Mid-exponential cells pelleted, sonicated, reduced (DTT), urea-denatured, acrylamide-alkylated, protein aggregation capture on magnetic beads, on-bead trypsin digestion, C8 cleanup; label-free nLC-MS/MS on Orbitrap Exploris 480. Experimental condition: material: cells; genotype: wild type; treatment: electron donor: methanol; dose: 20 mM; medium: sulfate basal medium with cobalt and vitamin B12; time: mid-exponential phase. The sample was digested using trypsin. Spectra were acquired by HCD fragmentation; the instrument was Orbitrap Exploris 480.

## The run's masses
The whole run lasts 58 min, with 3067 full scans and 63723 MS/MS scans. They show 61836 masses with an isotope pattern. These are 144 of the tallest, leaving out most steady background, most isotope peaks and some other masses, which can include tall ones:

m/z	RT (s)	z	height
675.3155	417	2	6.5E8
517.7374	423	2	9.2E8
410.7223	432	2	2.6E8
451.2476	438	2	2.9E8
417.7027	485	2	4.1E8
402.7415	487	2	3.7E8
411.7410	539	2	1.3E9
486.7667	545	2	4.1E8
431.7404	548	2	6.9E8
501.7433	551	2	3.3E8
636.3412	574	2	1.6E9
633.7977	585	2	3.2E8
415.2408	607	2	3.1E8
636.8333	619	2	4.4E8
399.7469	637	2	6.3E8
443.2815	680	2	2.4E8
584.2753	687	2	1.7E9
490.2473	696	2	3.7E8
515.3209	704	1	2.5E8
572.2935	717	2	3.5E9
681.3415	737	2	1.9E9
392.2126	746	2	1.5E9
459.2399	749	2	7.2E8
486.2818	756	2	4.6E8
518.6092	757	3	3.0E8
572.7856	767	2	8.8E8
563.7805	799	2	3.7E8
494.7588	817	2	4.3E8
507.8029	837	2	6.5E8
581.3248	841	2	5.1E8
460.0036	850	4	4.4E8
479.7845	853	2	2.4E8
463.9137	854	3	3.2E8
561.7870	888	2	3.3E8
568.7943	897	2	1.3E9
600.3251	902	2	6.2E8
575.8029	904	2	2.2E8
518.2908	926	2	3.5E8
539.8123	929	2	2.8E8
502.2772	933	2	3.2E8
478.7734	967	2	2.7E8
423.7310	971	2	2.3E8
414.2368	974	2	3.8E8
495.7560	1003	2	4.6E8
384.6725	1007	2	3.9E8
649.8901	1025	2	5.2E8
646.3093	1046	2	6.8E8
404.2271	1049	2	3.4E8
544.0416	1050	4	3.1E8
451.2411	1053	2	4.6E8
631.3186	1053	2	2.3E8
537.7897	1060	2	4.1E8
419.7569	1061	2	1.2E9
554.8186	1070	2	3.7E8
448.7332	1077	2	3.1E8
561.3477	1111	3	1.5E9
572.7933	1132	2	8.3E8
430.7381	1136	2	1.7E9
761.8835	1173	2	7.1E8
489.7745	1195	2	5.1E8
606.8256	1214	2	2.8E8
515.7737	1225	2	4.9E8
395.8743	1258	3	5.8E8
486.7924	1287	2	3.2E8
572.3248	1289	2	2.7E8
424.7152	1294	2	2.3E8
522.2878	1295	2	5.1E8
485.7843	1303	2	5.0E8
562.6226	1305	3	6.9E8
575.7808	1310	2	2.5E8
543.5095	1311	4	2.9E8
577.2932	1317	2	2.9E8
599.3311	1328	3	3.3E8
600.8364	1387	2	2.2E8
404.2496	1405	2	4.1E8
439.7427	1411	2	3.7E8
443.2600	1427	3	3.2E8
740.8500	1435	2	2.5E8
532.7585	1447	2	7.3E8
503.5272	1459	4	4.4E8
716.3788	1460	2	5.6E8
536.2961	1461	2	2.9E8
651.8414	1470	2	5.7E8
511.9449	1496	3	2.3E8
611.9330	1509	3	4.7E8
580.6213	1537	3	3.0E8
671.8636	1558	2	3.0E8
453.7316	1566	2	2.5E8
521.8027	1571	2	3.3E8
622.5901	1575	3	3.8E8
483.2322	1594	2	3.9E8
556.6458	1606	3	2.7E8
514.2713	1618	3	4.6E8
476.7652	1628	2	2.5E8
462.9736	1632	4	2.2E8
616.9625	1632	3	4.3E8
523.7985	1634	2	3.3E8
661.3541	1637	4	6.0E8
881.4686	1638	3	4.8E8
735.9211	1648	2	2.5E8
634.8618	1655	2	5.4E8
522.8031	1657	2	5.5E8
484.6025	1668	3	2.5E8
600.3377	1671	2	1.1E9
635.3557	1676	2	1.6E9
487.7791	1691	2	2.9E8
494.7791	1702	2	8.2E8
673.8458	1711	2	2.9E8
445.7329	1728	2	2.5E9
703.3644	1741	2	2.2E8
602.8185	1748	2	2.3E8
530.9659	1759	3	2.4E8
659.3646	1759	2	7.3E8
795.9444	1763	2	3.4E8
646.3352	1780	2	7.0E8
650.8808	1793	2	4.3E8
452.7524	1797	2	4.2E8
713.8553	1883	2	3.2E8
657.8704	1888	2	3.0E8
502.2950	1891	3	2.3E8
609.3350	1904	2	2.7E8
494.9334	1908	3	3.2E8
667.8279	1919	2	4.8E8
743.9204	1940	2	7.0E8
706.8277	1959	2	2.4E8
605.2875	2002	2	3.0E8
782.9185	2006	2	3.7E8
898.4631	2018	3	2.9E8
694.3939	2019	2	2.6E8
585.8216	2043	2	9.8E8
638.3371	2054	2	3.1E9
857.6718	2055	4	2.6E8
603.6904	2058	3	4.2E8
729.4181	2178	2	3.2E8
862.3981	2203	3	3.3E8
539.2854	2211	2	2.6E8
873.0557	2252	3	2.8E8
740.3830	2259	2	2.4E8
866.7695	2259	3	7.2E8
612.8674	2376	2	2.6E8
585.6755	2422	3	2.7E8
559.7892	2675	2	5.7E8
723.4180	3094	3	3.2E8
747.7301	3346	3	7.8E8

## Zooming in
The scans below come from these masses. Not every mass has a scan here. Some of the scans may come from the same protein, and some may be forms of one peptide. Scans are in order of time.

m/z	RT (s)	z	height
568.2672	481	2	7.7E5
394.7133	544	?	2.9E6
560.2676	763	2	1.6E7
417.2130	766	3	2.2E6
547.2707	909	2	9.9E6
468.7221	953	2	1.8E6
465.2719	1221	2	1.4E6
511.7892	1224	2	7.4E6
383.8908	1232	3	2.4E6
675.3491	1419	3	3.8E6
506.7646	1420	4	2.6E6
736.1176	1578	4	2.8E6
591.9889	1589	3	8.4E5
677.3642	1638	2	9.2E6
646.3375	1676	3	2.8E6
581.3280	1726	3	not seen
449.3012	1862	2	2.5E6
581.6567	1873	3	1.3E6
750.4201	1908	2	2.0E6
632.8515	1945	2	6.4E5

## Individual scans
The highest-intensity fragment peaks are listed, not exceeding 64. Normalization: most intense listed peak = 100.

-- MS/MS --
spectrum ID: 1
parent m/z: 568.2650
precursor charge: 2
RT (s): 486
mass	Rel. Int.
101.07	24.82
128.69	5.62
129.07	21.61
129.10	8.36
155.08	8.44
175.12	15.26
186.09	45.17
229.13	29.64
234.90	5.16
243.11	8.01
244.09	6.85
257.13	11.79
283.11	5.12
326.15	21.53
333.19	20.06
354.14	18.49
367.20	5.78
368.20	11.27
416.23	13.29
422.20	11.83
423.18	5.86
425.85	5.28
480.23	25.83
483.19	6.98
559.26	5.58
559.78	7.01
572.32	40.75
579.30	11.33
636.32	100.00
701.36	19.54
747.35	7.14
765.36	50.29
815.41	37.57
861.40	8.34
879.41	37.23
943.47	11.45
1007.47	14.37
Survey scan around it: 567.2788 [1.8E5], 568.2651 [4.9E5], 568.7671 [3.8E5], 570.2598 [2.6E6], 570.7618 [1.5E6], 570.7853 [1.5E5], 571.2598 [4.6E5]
Candidate sequences: {"GAGANEGVM(ox)SAR": "near certain, 99%"}
Marked peaks:
| m/z | ion |
|---|---|
| 101.07 | a2 |
| 129.07 | b2 |
| 175.12 | y1 |
| 186.09 | b3 |
| 229.13 | y2-NH3 |
| 243.11 | int(GAN) |
| 244.09 | int(NE) |
| 257.13 | b4 |
| 333.19 | y3 |
| 354.14 | b5-NH3 |
| 416.23 | y4-CH4SO |
| 480.23 | y4 |
| 483.19 | b6-NH3 |
| 559.26 | parent-H2O++ |
| 572.32 | y6-CH4SO |
| 579.30 | y5 |
| 636.32 | y6 |
| 701.36 | y7-CH4SO |
| 747.35 | y7-H2O |
| 765.36 | y7 |
| 815.41 | y8-CH4SO |
| 861.40 | y8-H2O |
| 879.41 | y8 |
| 943.47 | y10-CH4SO |
| 1007.47 | y10 |

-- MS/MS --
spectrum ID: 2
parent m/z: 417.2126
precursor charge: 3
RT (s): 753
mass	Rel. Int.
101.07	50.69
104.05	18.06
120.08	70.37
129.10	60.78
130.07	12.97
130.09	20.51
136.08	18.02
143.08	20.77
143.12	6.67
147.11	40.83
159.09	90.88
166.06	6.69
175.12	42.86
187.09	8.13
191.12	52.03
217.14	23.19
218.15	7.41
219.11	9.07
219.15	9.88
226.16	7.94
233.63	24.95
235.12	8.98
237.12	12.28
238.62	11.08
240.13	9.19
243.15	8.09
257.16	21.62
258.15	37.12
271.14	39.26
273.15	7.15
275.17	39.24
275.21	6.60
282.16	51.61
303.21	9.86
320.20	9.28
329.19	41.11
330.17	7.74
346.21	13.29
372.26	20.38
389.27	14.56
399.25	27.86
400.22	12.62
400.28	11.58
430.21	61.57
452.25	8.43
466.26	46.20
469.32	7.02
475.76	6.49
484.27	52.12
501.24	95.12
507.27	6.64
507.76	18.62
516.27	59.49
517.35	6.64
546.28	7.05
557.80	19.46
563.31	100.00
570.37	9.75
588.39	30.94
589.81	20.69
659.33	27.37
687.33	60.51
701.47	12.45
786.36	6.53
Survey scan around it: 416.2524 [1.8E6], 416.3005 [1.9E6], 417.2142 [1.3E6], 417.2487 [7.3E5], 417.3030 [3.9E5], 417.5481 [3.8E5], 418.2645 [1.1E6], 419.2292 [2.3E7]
Candidate sequences: {"RASDAWPHGPR": "near certain, 99%"}
Marked peaks:
| m/z | ion |
|---|---|
| 159.09 | imm W |
| 175.12 | y1 |
| 233.63 | y4++ |
| 282.16 | y5++ |
| 329.19 | y3 |
| 430.21 | b4 |
| 466.26 | y4 |
| 501.24 | b5 |
| 546.28 | y5-NH3 |
| 563.31 | y5 |
| 659.33 | a6 |
| 687.33 | b6 |

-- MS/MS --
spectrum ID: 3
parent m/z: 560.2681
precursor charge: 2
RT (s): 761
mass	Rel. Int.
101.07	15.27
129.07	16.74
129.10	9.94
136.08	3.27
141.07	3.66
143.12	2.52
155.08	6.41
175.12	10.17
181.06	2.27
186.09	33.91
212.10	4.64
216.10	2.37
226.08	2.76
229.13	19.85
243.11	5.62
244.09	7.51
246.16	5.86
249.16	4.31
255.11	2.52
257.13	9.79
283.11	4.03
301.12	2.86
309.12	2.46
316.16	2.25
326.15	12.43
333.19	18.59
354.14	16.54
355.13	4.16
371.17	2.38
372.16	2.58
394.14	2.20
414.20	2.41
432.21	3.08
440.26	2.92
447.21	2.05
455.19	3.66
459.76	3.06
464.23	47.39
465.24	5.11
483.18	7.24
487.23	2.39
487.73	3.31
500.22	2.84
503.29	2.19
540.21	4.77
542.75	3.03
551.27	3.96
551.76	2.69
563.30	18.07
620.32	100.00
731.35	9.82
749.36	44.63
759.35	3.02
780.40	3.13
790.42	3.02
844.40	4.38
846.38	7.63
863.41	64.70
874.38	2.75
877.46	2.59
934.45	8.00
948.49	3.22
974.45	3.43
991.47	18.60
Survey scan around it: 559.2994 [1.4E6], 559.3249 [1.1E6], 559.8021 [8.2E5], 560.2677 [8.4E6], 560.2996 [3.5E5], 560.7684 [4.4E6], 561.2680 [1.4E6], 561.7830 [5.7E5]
Relative to scan 1, the neutral mass is about 15.99 Da lighter. Recurring here: that scan's b2, b3, b4, y1 and y3. Shifted by that mass: that scan's y4 to 464.23, y5 to 563.30, y6 to 620.32, y7 to 749.36, y8 to 863.41.
Candidate sequences: {"GAGANEGVMSAR": "near certain, 99%"}
Marked peaks:
| m/z | ion |
|---|---|
| 101.07 | a2 |
| 129.07 | b2 |
| 175.12 | y1 |
| 186.09 | b3 |
| 216.10 | int(NE-CO) |
| 226.08 | int(NE-H2O) |
| 229.13 | y2-NH3 |
| 243.11 | int(GAN) |
| 244.09 | int(NE) |
| 246.16 | y2 |
| 257.13 | b4 |
| 283.11 | int(NEG-H2O) |
| 301.12 | int(NEG) |
| 316.16 | y3-NH3 |
| 333.19 | y3 |
| 354.14 | b5-NH3 |
| 371.17 | b5 |
| 372.16 | int(GANE) |
| 432.21 | y8++ |
| 447.21 | y4-NH3 |
| 464.23 | y4 |
| 487.23 | y10-H2O++ |
| 487.73 | y10-NH3++ |
| 500.22 | b6 |
| 540.21 | b7-NH3 |
| 551.27 | parent-H2O++ |
| 563.30 | y5 |
| 620.32 | y6 |
| 731.35 | y7-H2O |
| 749.36 | y7 |
| 846.38 | y8-NH3 |
| 863.41 | y8 |
| 874.38 | b10 |
| 934.45 | y9 |
| 974.45 | y10-NH3 |
| 991.47 | y10 |

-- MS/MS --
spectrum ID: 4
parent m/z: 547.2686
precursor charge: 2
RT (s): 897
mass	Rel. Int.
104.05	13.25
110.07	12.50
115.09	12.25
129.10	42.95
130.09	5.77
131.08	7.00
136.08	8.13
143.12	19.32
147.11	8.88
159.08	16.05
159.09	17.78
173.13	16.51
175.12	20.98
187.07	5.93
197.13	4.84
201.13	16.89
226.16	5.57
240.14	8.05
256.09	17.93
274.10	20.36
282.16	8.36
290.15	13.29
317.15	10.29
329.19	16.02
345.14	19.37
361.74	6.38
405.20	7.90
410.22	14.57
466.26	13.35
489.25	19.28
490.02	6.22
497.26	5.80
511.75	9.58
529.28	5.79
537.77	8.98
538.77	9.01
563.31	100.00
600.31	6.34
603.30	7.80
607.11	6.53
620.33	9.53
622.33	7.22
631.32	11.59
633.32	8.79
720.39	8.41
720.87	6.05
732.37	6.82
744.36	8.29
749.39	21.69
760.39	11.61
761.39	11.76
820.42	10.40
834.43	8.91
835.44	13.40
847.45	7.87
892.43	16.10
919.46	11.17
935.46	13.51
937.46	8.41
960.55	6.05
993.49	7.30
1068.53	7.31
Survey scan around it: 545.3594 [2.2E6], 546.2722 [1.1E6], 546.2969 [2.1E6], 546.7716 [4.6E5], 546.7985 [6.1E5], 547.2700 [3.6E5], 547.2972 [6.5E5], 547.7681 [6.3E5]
Compared with scan 2, this peptide measures about 156.09 Da lighter. Shared peaks include that scan's y1, y3, y4, y5 and y5++. Moved by the same mass: that scan's b4 to 274.10 (b3 here), b5 to 345.14 (b4 here).
Candidate sequences: {"ASDAWPHGPR": "near certain, 99%"}
Marked peaks:
| m/z | ion |
|---|---|
| 110.07 | imm H |
| 131.08 | a2 |
| 159.08 | b2 |
| 159.09 | imm W |
| 175.12 | y1 |
| 187.07 | int(DA) |
| 256.09 | b3-H2O |
| 274.10 | b3 |
| 282.16 | y5++ |
| 317.15 | a4 |
| 329.19 | y3 |
| 345.14 | b4 |
| 466.26 | y4 |
| 511.75 | y9++ |
| 563.31 | y5 |
| 749.39 | y6 |
| 820.42 | y7 |
| 935.46 | y8 |

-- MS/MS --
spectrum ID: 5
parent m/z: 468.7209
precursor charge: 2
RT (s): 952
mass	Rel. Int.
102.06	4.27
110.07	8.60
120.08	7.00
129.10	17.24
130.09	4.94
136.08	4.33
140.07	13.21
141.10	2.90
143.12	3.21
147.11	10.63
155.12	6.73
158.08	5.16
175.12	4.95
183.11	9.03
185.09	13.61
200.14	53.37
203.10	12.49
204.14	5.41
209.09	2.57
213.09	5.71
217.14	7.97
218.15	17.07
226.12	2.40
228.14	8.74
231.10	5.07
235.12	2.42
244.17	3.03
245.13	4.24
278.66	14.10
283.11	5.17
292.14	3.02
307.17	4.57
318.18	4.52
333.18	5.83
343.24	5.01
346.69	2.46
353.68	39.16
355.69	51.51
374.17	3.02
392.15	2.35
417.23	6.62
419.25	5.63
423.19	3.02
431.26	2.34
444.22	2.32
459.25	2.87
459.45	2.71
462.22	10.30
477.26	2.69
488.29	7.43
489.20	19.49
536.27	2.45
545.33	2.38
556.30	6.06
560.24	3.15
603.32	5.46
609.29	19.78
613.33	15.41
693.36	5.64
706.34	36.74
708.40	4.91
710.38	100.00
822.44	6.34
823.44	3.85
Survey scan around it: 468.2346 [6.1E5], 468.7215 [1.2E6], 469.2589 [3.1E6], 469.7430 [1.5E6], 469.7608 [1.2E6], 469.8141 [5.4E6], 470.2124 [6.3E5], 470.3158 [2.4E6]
Candidate sequences: {"ETPFEDAK": "near certain, 99%"}
Marked peaks:
| m/z | ion |
|---|---|
| 102.06 | a1 |
| 120.08 | imm F |
| 129.10 | y1-H2O |
| 130.09 | y1-NH3 |
| 147.11 | y1 |
| 200.14 | y2-H2O |
| 203.10 | a2 |
| 213.09 | b2-H2O |
| 218.15 | y2 |
| 231.10 | b2 |
| 333.18 | y3 |
| 353.68 | y6++ |
| 374.17 | int(PFE) |
| 392.15 | int(FED) |
| 444.22 | y4-H2O |
| 462.22 | y4 |
| 489.20 | int(PFED) |
| 560.24 | int(PFEDA) |
| 609.29 | y5 |
| 706.34 | y6 |
Probable co-eluting peptide: NLPGHMLR (2+), giving y1 175.12, b2 228.14, y3 419.25, y4 556.30, y5 613.33, y6 710.38

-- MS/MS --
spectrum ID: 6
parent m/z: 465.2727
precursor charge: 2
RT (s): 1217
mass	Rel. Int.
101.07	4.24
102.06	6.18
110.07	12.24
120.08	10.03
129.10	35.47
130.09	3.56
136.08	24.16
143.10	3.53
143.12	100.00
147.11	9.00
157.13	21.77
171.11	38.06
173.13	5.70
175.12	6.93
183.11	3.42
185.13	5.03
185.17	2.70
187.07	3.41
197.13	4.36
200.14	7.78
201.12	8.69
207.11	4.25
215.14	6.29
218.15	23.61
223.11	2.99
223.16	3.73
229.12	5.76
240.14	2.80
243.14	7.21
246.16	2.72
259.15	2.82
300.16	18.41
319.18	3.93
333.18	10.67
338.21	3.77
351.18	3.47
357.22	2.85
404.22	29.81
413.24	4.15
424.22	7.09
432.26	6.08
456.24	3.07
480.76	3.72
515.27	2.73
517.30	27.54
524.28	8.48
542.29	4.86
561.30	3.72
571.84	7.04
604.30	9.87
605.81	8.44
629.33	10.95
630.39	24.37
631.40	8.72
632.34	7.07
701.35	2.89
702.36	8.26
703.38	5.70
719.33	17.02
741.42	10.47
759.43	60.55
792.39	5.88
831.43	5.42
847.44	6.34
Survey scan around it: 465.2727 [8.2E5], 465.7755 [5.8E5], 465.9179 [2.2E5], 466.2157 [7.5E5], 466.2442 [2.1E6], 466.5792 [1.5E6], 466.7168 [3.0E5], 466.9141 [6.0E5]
Candidate sequences: {"AVELIADAK": "near certain, 99%"}
Marked peaks:
| m/z | ion |
|---|---|
| 102.06 | imm E |
| 129.10 | y1-H2O |
| 130.09 | y1-NH3 |
| 143.12 | a2 |
| 147.11 | y1 |
| 157.13 | int(IA-CO) |
| 171.11 | b2 |
| 185.13 | int(IA) |
| 187.07 | int(AD) |
| 200.14 | y2-H2O |
| 201.12 | y2-NH3 |
| 215.14 | int(EL-CO) |
| 218.15 | y2 |
| 229.12 | int(VE) |
| 243.14 | int(EL) |
| 259.15 | y5++ |
| 300.16 | b3 |
| 333.18 | y3 |
| 404.22 | y4 |
| 413.24 | b4 |
| 517.30 | y5 |
| 630.39 | y6 |
| 741.42 | y7-H2O |
| 759.43 | y7 |

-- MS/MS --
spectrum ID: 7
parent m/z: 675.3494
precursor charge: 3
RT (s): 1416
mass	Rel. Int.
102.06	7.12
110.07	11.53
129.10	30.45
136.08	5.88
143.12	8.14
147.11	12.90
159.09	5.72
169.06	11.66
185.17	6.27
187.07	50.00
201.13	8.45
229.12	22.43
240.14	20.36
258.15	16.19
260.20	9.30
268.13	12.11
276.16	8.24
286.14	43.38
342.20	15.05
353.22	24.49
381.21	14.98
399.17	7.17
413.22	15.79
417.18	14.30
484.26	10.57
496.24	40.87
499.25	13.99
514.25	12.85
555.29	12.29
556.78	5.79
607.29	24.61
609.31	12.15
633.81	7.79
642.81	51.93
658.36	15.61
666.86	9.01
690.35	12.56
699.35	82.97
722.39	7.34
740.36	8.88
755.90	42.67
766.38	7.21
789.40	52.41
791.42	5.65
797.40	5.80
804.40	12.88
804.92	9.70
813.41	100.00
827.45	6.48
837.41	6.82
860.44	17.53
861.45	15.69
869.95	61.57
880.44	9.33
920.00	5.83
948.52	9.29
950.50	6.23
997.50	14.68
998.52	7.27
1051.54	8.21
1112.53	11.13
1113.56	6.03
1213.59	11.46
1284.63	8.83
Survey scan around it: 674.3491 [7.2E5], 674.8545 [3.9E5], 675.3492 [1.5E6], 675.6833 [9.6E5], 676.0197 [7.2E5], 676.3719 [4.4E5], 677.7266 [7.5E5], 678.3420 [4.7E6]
Candidate sequences: {"EGVIDILATDHAPHAAHEK": "near certain, 99%"}
Marked peaks:
| m/z | ion |
|---|---|
| 102.06 | a1 |
| 110.07 | imm H |
| 129.10 | y1-H2O |
| 147.11 | y1 |
| 169.06 | b2-H2O |
| 187.07 | b2 |
| 201.13 | int(ID-CO) |
| 229.12 | int(ID) |
| 258.15 | a3 |
| 268.13 | b3-H2O |
| 276.16 | y2 |
| 286.14 | b3 |
| 342.20 | int(IDI) |
| 381.21 | b4-H2O |
| 413.22 | y3 |
| 484.26 | y4 |
| 496.24 | b5-H2O |
| 499.25 | y9++ |
| 514.25 | b5 |
| 555.29 | y5 |
| 607.29 | y11++ |
| 609.31 | b12-H2O++ |
| 633.81 | y12-H2O++ |
| 642.81 | y12++ |
| 690.35 | y13-H2O++ |
| 699.35 | y13++ |
| 755.90 | y14++ |
| 789.40 | y7 |
| 804.40 | y15-H2O++ |
| 813.41 | y15++ |
| 860.44 | y8 |
| 869.95 | y16++ |
| 997.50 | y9 |
| 1112.53 | y10 |

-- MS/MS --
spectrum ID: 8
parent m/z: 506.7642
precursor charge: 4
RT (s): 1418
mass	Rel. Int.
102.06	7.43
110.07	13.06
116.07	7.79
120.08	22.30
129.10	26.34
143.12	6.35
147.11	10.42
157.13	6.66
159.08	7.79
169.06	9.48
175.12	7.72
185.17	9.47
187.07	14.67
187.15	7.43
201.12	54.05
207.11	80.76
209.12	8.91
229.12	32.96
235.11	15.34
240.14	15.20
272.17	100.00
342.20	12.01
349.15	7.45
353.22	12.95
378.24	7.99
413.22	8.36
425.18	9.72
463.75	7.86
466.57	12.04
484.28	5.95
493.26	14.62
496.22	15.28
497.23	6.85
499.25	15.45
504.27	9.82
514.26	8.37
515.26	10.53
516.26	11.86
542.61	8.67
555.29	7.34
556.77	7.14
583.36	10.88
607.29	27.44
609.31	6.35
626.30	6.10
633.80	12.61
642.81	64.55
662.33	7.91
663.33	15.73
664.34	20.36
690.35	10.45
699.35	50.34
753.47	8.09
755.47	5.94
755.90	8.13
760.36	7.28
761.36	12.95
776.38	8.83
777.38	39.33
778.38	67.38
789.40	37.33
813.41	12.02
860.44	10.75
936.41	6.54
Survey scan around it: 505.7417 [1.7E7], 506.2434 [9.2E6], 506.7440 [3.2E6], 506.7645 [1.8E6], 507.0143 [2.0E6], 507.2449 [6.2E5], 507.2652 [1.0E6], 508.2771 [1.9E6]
The same neutral mass as scan 7, in a different charge state and at about the same time. The peaks in common include scan 7's y7, y8, y9++, y11++, y12++, y13++, y14++ and y15++.
Candidate sequences: {"EGVIDILATDHAPHAAHEK": "near certain, 99%"}
Marked peaks:
| m/z | ion |
|---|---|
| 102.06 | a1 |
| 110.07 | imm H |
| 129.10 | y1-H2O |
| 147.11 | y1 |
| 159.08 | a2 |
| 169.06 | b2-H2O |
| 187.07 | b2 |
| 201.12 | int(ID-CO) |
| 207.11 | y3++ |
| 229.12 | int(ID) |
| 342.20 | int(IDI) |
| 425.18 | int(ATDH) |
| 466.57 | y13+++ |
| 499.25 | y9++ |
| 504.27 | y14+++ |
| 514.26 | b5 |
| 542.61 | y15+++ |
| 555.29 | y5 |
| 556.77 | y10++ |
| 607.29 | y11++ |
| 609.31 | b12-H2O++ |
| 633.80 | y12-H2O++ |
| 642.81 | y12++ |
| 690.35 | y13-H2O++ |
| 699.35 | y13++ |
| 755.90 | y14++ |
| 789.40 | y7 |
| 813.41 | y15++ |
| 860.44 | y8 |

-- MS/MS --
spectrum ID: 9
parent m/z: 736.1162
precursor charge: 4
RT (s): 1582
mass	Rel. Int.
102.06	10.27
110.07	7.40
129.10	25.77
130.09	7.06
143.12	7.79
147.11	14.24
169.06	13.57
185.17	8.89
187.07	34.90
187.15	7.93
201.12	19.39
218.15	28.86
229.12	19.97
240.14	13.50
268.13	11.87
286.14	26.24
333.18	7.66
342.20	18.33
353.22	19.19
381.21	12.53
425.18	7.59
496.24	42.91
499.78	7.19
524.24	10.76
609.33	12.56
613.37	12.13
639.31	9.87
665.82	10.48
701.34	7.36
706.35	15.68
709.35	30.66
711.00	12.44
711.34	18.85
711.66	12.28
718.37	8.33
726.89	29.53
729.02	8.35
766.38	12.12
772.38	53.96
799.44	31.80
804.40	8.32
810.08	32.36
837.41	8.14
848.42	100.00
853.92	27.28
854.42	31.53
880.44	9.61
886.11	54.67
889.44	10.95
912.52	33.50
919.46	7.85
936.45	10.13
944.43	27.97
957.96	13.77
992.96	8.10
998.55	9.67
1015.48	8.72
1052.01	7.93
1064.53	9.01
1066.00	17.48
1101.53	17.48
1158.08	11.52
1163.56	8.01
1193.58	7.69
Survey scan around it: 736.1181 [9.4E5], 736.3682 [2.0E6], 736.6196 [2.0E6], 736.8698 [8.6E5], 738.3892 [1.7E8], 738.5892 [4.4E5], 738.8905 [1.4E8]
Compared with scan 8, this peptide measures about 917.41 Da heavier. Shared peaks include that scan's b2 and y1. Moved by the same mass, divided by the ion's charge: scan 8's y3++ to 665.82 (y11++ here), y9++ to 957.96 (y17++ here), y10++ to 1015.48 (y18++ here), y11++ to 1066.00 (y19++ here), y12++ to 1101.53 (y20++ here).
Candidate sequences: {"EGVIDILATDHAPHAAHEKETPFEDAK": "near certain, 99%"}
Marked peaks:
| m/z | ion |
|---|---|
| 102.06 | a1 |
| 110.07 | imm H |
| 129.10 | y1-H2O |
| 130.09 | y1-NH3 |
| 147.11 | y1 |
| 169.06 | b2-H2O |
| 187.07 | b2 |
| 201.12 | y2-NH3 |
| 218.15 | y2 |
| 229.12 | int(ID) |
| 268.13 | b3-H2O |
| 286.14 | b3 |
| 333.18 | y3 |
| 342.20 | int(IDI) |
| 381.21 | b4-H2O |
| 496.24 | b5-H2O |
| 609.33 | b6-H2O |
| 665.82 | y11++ |
| 701.34 | y12++ |
| 706.35 | y6 |
| 711.00 | y19+++ |
| 711.34 | y19+++ isotope |
| 772.38 | y21+++ |
| 810.08 | y22+++ |
| 848.42 | y23+++ |
| 853.92 | y15++ |
| 854.42 | y15++ isotope |
| 880.44 | y16-H2O++ |
| 886.11 | y24+++ |
| 889.44 | y16++ |
| 912.52 | b9 |
| 936.45 | y8 |
| 957.96 | y17++ |
| 1015.48 | y18++ |
| 1064.53 | y9 |
| 1066.00 | y19++ |
| 1101.53 | y20++ |
| 1158.08 | y21++ |
| 1193.58 | y10 |

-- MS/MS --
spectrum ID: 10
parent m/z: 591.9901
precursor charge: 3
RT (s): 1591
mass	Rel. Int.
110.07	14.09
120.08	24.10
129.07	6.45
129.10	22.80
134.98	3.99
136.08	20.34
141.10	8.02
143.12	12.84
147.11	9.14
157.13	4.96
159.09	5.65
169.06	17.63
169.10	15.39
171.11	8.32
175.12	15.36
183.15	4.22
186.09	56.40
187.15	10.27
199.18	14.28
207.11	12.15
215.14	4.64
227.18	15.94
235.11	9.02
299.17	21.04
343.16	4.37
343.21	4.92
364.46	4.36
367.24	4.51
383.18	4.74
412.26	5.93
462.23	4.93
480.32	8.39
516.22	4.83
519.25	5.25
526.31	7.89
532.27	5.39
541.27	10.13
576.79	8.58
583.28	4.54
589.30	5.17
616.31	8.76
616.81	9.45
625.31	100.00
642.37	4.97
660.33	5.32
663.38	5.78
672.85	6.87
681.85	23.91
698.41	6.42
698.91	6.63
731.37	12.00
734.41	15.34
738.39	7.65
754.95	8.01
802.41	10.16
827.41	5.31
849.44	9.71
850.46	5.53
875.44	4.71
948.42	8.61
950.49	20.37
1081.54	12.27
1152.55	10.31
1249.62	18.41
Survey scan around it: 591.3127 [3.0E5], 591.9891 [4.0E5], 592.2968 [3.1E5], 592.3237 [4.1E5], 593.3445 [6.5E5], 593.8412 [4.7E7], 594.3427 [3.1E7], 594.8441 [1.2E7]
Candidate sequences: {"GQLLLPAMTDAHTHLR": "near certain, 99%"}
Marked peaks:
| m/z | ion |
|---|---|
| 110.07 | imm H |
| 141.10 | int(PA-CO) |
| 169.06 | b2-NH3 |
| 169.10 | int(PA) |
| 175.12 | y1 |
| 186.09 | b2 |
| 199.18 | int(LL-CO) |
| 227.18 | int(LL) |
| 299.17 | b3 |
| 412.26 | b4 |
| 526.31 | y4 |
| 532.27 | y9-H2O++ |
| 541.27 | y9++ |
| 576.79 | y10++ |
| 616.31 | b12-NH3++ |
| 616.81 | y11-NH3++ |
| 625.31 | y11++ |
| 663.38 | y5 |
| 672.85 | y12-H2O++ |
| 681.85 | y12++ |
| 734.41 | y6 |
| 738.39 | y13++ |
| 849.44 | y7 |
| 850.46 | y15-NH3++ |
| 950.49 | y8 |
| 1081.54 | y9 |
| 1152.55 | y10 |
| 1249.62 | y11 |

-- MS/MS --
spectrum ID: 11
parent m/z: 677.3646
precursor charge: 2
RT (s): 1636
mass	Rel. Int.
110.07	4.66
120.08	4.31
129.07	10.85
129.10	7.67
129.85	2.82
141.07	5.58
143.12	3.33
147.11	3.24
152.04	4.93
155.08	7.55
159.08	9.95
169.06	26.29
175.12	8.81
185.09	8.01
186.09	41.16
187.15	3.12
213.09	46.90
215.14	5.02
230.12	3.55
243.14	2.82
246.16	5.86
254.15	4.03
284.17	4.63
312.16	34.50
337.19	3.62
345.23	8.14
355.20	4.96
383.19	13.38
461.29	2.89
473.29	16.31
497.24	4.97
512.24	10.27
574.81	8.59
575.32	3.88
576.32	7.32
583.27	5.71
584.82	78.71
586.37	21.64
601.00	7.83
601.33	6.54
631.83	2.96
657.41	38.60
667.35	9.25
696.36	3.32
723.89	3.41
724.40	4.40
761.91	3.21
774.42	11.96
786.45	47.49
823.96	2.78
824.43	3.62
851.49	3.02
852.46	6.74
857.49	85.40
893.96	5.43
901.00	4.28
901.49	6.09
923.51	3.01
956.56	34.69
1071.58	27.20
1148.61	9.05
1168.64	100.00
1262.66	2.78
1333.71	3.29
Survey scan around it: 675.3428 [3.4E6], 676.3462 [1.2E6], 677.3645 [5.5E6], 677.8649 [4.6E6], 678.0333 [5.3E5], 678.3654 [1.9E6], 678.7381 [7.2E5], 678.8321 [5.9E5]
Candidate sequences: {"GQPDVAEALQVAR": "near certain, 99%"}
Marked peaks:
| m/z | ion |
|---|---|
| 169.06 | b2-NH3 |
| 175.12 | y1 |
| 185.09 | int(PD-CO) |
| 186.09 | b2 |
| 213.09 | int(PD) |
| 246.16 | y2 |
| 312.16 | int(PDV) |
| 345.23 | y3 |
| 383.19 | int(PDVA) |
| 473.29 | y4 |
| 497.24 | b5 |
| 512.24 | int(PDVAE) |
| 583.27 | int(PDVAEA) |
| 584.82 | y11++ |
| 586.37 | y5 |
| 657.41 | y6 |
| 786.45 | y7 |
| 857.49 | y8 |
| 956.56 | y9 |
| 1071.58 | y10 |
| 1168.64 | y11 |

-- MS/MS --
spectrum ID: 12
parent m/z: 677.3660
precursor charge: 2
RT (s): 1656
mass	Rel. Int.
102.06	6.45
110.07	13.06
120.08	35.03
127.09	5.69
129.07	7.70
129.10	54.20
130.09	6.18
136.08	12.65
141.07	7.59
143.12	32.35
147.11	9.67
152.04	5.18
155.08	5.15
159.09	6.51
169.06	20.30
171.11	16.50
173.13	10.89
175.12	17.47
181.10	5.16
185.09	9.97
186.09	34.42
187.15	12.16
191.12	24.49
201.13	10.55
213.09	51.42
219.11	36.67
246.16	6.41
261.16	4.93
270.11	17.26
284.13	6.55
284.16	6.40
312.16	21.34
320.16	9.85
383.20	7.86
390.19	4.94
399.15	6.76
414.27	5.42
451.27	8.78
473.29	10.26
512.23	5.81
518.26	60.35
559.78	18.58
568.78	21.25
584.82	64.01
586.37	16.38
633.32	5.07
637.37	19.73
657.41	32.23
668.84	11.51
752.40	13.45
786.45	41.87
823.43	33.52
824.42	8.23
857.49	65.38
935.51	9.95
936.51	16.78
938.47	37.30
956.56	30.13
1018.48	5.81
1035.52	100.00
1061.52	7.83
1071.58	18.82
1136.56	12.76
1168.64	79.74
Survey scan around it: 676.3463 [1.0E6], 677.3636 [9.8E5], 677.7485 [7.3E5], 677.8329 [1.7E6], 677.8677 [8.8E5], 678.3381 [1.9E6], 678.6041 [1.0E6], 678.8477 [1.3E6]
The same precursor as scan 11 and at about the same time. Shared peaks include that scan's y5, y6, y7, y8, y9, y10, y11 and y11++.
Candidate sequences: {"GQPDVAEALQVAR": "near certain, 99%"}
Marked peaks:
| m/z | ion |
|---|---|
| 102.06 | imm E |
| 169.06 | b2-NH3 |
| 175.12 | y1 |
| 186.09 | b2 |
| 246.16 | y2 |
| 312.16 | int(PDV) |
| 383.20 | int(PDVA) |
| 473.29 | y4 |
| 584.82 | y11++ |
| 586.37 | y5 |
| 657.41 | y6 |
| 786.45 | y7 |
| 857.49 | y8 |
| 956.56 | y9 |
| 1071.58 | y10 |
| 1168.64 | y11 |
Probable co-eluting peptide: AFTPDADSVIYR (2+), giving b2 219.11, b3 320.16, y3 451.27, y5 637.37, y6 752.40, y7 823.43, y8 938.47, y9 1035.52, y10 1136.56

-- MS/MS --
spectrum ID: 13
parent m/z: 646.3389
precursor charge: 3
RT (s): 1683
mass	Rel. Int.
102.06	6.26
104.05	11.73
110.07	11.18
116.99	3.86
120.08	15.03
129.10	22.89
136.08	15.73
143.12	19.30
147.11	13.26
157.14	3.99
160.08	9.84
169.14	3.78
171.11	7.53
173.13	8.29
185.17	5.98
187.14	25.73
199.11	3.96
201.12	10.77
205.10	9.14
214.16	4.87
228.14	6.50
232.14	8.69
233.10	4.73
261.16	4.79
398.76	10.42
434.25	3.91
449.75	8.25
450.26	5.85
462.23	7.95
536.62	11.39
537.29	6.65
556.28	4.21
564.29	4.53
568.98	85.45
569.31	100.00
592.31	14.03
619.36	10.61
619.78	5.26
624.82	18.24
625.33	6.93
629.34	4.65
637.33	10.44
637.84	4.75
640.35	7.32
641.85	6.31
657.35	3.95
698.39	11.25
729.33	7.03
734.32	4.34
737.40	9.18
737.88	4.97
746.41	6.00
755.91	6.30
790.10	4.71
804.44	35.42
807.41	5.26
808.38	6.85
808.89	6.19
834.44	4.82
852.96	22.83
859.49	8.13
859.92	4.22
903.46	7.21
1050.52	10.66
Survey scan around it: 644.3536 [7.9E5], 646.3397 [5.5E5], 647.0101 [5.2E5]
Candidate sequences: {"MTPPDLVVADAAVPGRDGR": "near certain, 99%"}
Marked peaks:
| m/z | ion |
|---|---|
| 104.05 | imm M |
| 205.10 | a2 |
| 232.14 | y2 |
| 233.10 | b2 |
| 449.75 | y9++ |
| 536.62 | y16+++ |
| 568.98 | y17+++ |
| 569.31 | y17+++ isotope |
| 592.31 | y12++ |
| 641.85 | y13++ |
| 657.35 | y6 |
| 698.39 | y14++ |
| 755.91 | y15++ |
| 804.44 | y16++ |
| 852.96 | y17++ |

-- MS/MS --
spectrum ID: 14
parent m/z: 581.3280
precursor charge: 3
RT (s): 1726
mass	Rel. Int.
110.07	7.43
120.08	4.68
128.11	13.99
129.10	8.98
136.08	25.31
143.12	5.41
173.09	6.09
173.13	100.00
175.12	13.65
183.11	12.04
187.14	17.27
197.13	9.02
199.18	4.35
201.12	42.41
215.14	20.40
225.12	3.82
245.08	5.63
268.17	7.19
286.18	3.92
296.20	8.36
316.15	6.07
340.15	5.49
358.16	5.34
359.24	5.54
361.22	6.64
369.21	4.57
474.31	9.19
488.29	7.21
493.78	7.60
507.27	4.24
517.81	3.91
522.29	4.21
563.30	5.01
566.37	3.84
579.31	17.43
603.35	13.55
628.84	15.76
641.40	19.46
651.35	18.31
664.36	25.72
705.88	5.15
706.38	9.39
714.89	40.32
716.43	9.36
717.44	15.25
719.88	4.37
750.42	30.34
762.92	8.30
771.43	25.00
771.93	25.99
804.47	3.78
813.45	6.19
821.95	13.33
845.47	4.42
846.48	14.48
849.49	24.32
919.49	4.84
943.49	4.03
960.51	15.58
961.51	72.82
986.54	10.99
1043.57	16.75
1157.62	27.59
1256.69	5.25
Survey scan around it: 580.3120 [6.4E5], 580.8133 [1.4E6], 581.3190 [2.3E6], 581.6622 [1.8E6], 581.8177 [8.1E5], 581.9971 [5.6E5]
Candidate sequences: {"VTLTAVNGHVVYELAR": "near certain, 99%"}
Marked peaks:
| m/z | ion |
|---|---|
| 110.07 | imm H |
| 136.08 | imm Y |
| 173.09 | int(TA) |
| 173.13 | a2 |
| 175.12 | y1 |
| 183.11 | b2-H2O |
| 187.14 | int(TL-CO) |
| 197.13 | int(TL-H2O) |
| 201.12 | b2 |
| 215.14 | int(TL) |
| 268.17 | int(LTA-H2O) |
| 286.18 | int(LTA) |
| 296.20 | b3-H2O |
| 359.24 | y3 |
| 488.29 | y4 |
| 493.78 | y8++ |
| 522.29 | y9++ |
| 579.31 | y10++ |
| 628.84 | y11++ |
| 651.35 | y5 |
| 664.36 | y12++ |
| 705.88 | y13-H2O++ |
| 706.38 | y13-NH3++ |
| 714.89 | y13++ |
| 750.42 | y6 |
| 762.92 | y14-NH3++ |
| 771.43 | y14++ |
| 771.93 | y14++ isotope |
| 813.45 | y15-NH3++ |
| 821.95 | y15++ |
| 849.49 | y7 |
| 986.54 | y8 |
| 1043.57 | y9 |
| 1157.62 | y10 |
| 1256.69 | y11 |
Probable co-eluting peptide: SIDELELSVR (2+), giving b3 316.15, y3 361.22, y4 474.31, y5 603.35, y6 716.43, y7 845.47, y8 960.51

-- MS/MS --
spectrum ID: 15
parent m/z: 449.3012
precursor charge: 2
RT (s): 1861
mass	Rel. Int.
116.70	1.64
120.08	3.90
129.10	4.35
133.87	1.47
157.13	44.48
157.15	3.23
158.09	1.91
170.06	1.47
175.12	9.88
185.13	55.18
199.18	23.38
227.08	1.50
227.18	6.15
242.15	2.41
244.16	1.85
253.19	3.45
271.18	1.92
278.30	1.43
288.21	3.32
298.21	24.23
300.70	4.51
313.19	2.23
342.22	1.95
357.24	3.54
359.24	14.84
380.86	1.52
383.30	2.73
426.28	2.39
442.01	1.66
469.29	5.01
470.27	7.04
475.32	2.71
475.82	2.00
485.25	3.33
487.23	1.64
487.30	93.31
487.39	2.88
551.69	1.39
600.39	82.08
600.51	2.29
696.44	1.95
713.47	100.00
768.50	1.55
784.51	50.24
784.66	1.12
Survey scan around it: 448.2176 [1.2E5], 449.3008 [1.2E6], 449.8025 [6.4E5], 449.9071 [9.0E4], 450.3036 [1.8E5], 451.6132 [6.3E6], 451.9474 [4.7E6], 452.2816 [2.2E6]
Candidate sequences: {"LALIQALR": "near certain, 99%"}
Marked peaks:
| m/z | ion |
|---|---|
| 157.13 | a2 |
| 158.09 | y1-NH3 |
| 175.12 | y1 |
| 185.13 | b2 |
| 199.18 | int(LI-CO) |
| 227.18 | int(LI) |
| 242.15 | int(IQ) |
| 271.18 | y2-NH3 |
| 288.21 | y2 |
| 298.21 | b3 |
| 300.70 | y5++ |
| 313.19 | int(IQA) |
| 342.22 | y3-NH3 |
| 357.24 | y6++ |
| 359.24 | y3 |
| 426.28 | int(ALIQ) |
| 469.29 | y4-H2O |
| 470.27 | y4-NH3 |
| 487.30 | y4 |
| 600.39 | y5 |
| 696.44 | y6-NH3 |
| 713.47 | y6 |
| 784.51 | y7 |

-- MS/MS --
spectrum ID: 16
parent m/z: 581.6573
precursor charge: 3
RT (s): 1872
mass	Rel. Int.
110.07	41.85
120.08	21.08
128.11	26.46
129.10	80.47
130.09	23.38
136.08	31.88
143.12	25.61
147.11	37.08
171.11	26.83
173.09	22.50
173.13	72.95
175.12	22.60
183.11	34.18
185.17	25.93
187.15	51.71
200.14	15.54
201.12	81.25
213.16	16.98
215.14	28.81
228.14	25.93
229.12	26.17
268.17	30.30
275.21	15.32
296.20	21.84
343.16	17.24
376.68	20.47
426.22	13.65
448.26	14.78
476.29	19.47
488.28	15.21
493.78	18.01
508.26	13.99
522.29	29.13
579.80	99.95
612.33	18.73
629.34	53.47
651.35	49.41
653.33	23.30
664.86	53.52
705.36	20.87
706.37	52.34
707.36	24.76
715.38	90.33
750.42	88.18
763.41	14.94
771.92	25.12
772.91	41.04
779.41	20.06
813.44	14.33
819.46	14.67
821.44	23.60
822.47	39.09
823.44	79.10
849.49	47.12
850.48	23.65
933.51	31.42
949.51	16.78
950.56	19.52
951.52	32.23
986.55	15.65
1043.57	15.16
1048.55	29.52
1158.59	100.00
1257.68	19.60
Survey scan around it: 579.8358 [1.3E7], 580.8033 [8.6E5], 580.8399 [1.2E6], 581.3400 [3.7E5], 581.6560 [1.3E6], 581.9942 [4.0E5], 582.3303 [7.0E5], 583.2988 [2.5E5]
Relative to scan 14, this peptide measures about 0.99 Da heavier. The peaks in common include that scan's y4, y5, y6, y7, y8, y8++, y9 and y9++. Shifted by that mass, divided by the ion's charge: that scan's y10 to 1158.59, y10++ to 579.80, y11 to 1257.68, y11++ to 629.34, y12++ to 664.86.
Candidate sequences: {"VTLTAVN(deam)GHVVYELAR": "near certain, 99%"}
Marked peaks:
| m/z | ion |
|---|---|
| 110.07 | imm H |
| 136.08 | imm Y |
| 143.12 | int(AV-CO) |
| 171.11 | int(AV) |
| 173.09 | int(TA) |
| 173.13 | a2 |
| 175.12 | y1 |
| 183.11 | b2-H2O |
| 187.15 | int(TL-CO) |
| 201.12 | b2 |
| 215.14 | int(TL) |
| 296.20 | b3-H2O |
| 343.16 | int(AVN(deam)G) |
| 488.28 | y4 |
| 493.78 | y8++ |
| 522.29 | y9++ |
| 579.80 | y10++ |
| 629.34 | y11++ |
| 651.35 | y5 |
| 664.86 | y12++ |
| 706.37 | y13-H2O++ |
| 715.38 | y13++ |
| 750.42 | y6 |
| 763.41 | y14-NH3++ |
| 771.92 | y14++ |
| 813.44 | y15-H2O++ |
| 849.49 | y7 |
| 986.55 | y8 |
| 1043.57 | y9 |
| 1158.59 | y10 |
| 1257.68 | y11 |

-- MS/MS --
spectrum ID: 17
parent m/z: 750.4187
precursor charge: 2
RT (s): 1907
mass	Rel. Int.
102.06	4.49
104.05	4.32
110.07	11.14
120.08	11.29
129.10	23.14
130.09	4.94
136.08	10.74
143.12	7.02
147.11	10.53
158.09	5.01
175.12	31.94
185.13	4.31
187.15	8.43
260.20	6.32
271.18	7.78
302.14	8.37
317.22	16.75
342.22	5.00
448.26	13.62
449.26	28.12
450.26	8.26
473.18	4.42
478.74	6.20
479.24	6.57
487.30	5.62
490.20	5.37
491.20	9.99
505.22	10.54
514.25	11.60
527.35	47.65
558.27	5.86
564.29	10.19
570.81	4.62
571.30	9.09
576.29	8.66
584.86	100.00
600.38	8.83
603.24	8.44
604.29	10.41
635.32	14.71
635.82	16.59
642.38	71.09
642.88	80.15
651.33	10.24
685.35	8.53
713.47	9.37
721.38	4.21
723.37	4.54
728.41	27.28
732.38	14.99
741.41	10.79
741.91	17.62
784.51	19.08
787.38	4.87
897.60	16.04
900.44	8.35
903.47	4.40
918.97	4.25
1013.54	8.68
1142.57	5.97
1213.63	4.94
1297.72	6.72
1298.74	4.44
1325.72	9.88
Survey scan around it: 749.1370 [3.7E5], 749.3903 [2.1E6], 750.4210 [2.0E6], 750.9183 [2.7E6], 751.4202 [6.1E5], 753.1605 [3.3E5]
Compared with scan 15, the neutral mass is about 602.23 Da heavier. The peaks in common include that scan's y1, y4, y5, y6 and y7. Moved by the same mass: scan 15's b2 to 787.38 (b7 here), b3 to 900.44 (b8 here).
Candidate sequences: {"TDDDRLALIQALR": "near certain, 99%"}
Marked peaks:
| m/z | ion |
|---|---|
| 158.09 | y1-NH3 |
| 175.12 | y1 |
| 185.13 | int(LA) |
| 271.18 | y2-NH3 |
| 342.22 | y3-NH3 |
| 487.30 | y4 |
| 527.35 | y9++ |
| 571.30 | b10++ |
| 584.86 | y10++ |
| 600.38 | y5 |
| 603.24 | b5 |
| 642.38 | y11++ |
| 642.88 | y11++ isotope |
| 713.47 | y6 |
| 741.41 | parent-H2O++ |
| 741.91 | parent-NH3++ |
| 784.51 | y7 |
| 787.38 | b7 |
| 897.60 | y8 |
| 900.44 | b8 |
| 1013.54 | b9 |
| 1297.72 | a12 |
| 1325.72 | b12 |

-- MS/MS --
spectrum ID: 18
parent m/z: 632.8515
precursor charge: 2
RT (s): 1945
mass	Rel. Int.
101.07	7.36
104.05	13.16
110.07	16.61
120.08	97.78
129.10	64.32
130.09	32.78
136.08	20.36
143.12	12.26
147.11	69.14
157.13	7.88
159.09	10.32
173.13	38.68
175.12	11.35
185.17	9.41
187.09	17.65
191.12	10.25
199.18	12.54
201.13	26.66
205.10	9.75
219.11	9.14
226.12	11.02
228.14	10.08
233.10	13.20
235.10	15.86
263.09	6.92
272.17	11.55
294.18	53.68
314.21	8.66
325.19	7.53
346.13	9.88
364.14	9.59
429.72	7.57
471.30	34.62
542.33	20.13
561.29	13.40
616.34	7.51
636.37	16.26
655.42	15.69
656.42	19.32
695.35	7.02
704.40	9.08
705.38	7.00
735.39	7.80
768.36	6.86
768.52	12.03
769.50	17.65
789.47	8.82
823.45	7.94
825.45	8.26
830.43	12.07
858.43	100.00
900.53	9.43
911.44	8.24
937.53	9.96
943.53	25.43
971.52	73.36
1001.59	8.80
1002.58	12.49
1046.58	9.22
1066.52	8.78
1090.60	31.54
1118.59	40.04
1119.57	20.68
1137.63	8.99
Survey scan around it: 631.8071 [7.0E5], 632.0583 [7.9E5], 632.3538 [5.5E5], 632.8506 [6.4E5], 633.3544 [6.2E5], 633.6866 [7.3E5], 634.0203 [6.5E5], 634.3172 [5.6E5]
Candidate sequences: {"FAWRPAEIFK": "near certain, 98%"}
Marked peaks:
| m/z | ion |
|---|---|
| 120.08 | imm F |
| 129.10 | y1-H2O |
| 130.09 | y1-NH3 |
| 147.11 | y1 |
| 159.09 | imm W |
| 191.12 | a2 |
| 219.11 | b2 |
| 294.18 | y2 |
| 429.72 | b7++ |
| 561.29 | b4 |
| 704.40 | y6 |
| 830.43 | a7 |
| 858.43 | b7 |
| 943.53 | a8 |
| 971.52 | b8 |
| 1046.58 | y8 |
| 1090.60 | a9 |
| 1118.59 | b9 |

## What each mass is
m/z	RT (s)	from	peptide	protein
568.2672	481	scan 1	GAGANEGVM(ox)SAR	pyrC
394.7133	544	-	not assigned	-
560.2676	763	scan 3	GAGANEGVMSAR	pyrC
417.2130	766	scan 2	RASDAWPHGPR	pyrC
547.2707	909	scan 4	ASDAWPHGPR	pyrC
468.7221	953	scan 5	ETPFEDAK	pyrC
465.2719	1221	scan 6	AVELIADAK	pyrC
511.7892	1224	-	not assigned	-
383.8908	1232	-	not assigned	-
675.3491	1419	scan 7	EGVIDILATDHAPHAAHEK	pyrC
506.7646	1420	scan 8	EGVIDILATDHAPHAAHEK	pyrC
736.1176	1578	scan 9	EGVIDILATDHAPHAAHEKETPFEDAK	pyrC
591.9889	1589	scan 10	GQLLLPAMTDAHTHLR	pyrC
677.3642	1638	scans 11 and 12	GQPDVAEALQVAR	pyrC
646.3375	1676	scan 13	MTPPDLVVADAAVPGRDGR	pyrC
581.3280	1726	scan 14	VTLTAVNGHVVYELAR	pyrC
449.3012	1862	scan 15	LALIQALR	pyrC
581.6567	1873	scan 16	VTLTAVN(deam)GHVVYELAR	pyrC
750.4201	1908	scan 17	TDDDRLALIQALR	pyrC
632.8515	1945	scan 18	FAWRPAEIFK	pyrC

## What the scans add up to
- Scans 1, 2, 3, 4, 5, 6, 7, 8, 9, 10, 11, 12, 13, 14, 15, 16, 17 and 18: 14 peptides of Dihydroorotase (pyrC, A0A4P6HJ11, Solidesulfovibrio carbinolicus). These scans cover residues 1-19, 51-66, 113-123, 191-202, 207-219, 241-249, 286-325, 356-365 and 413-428 of its 431 residues.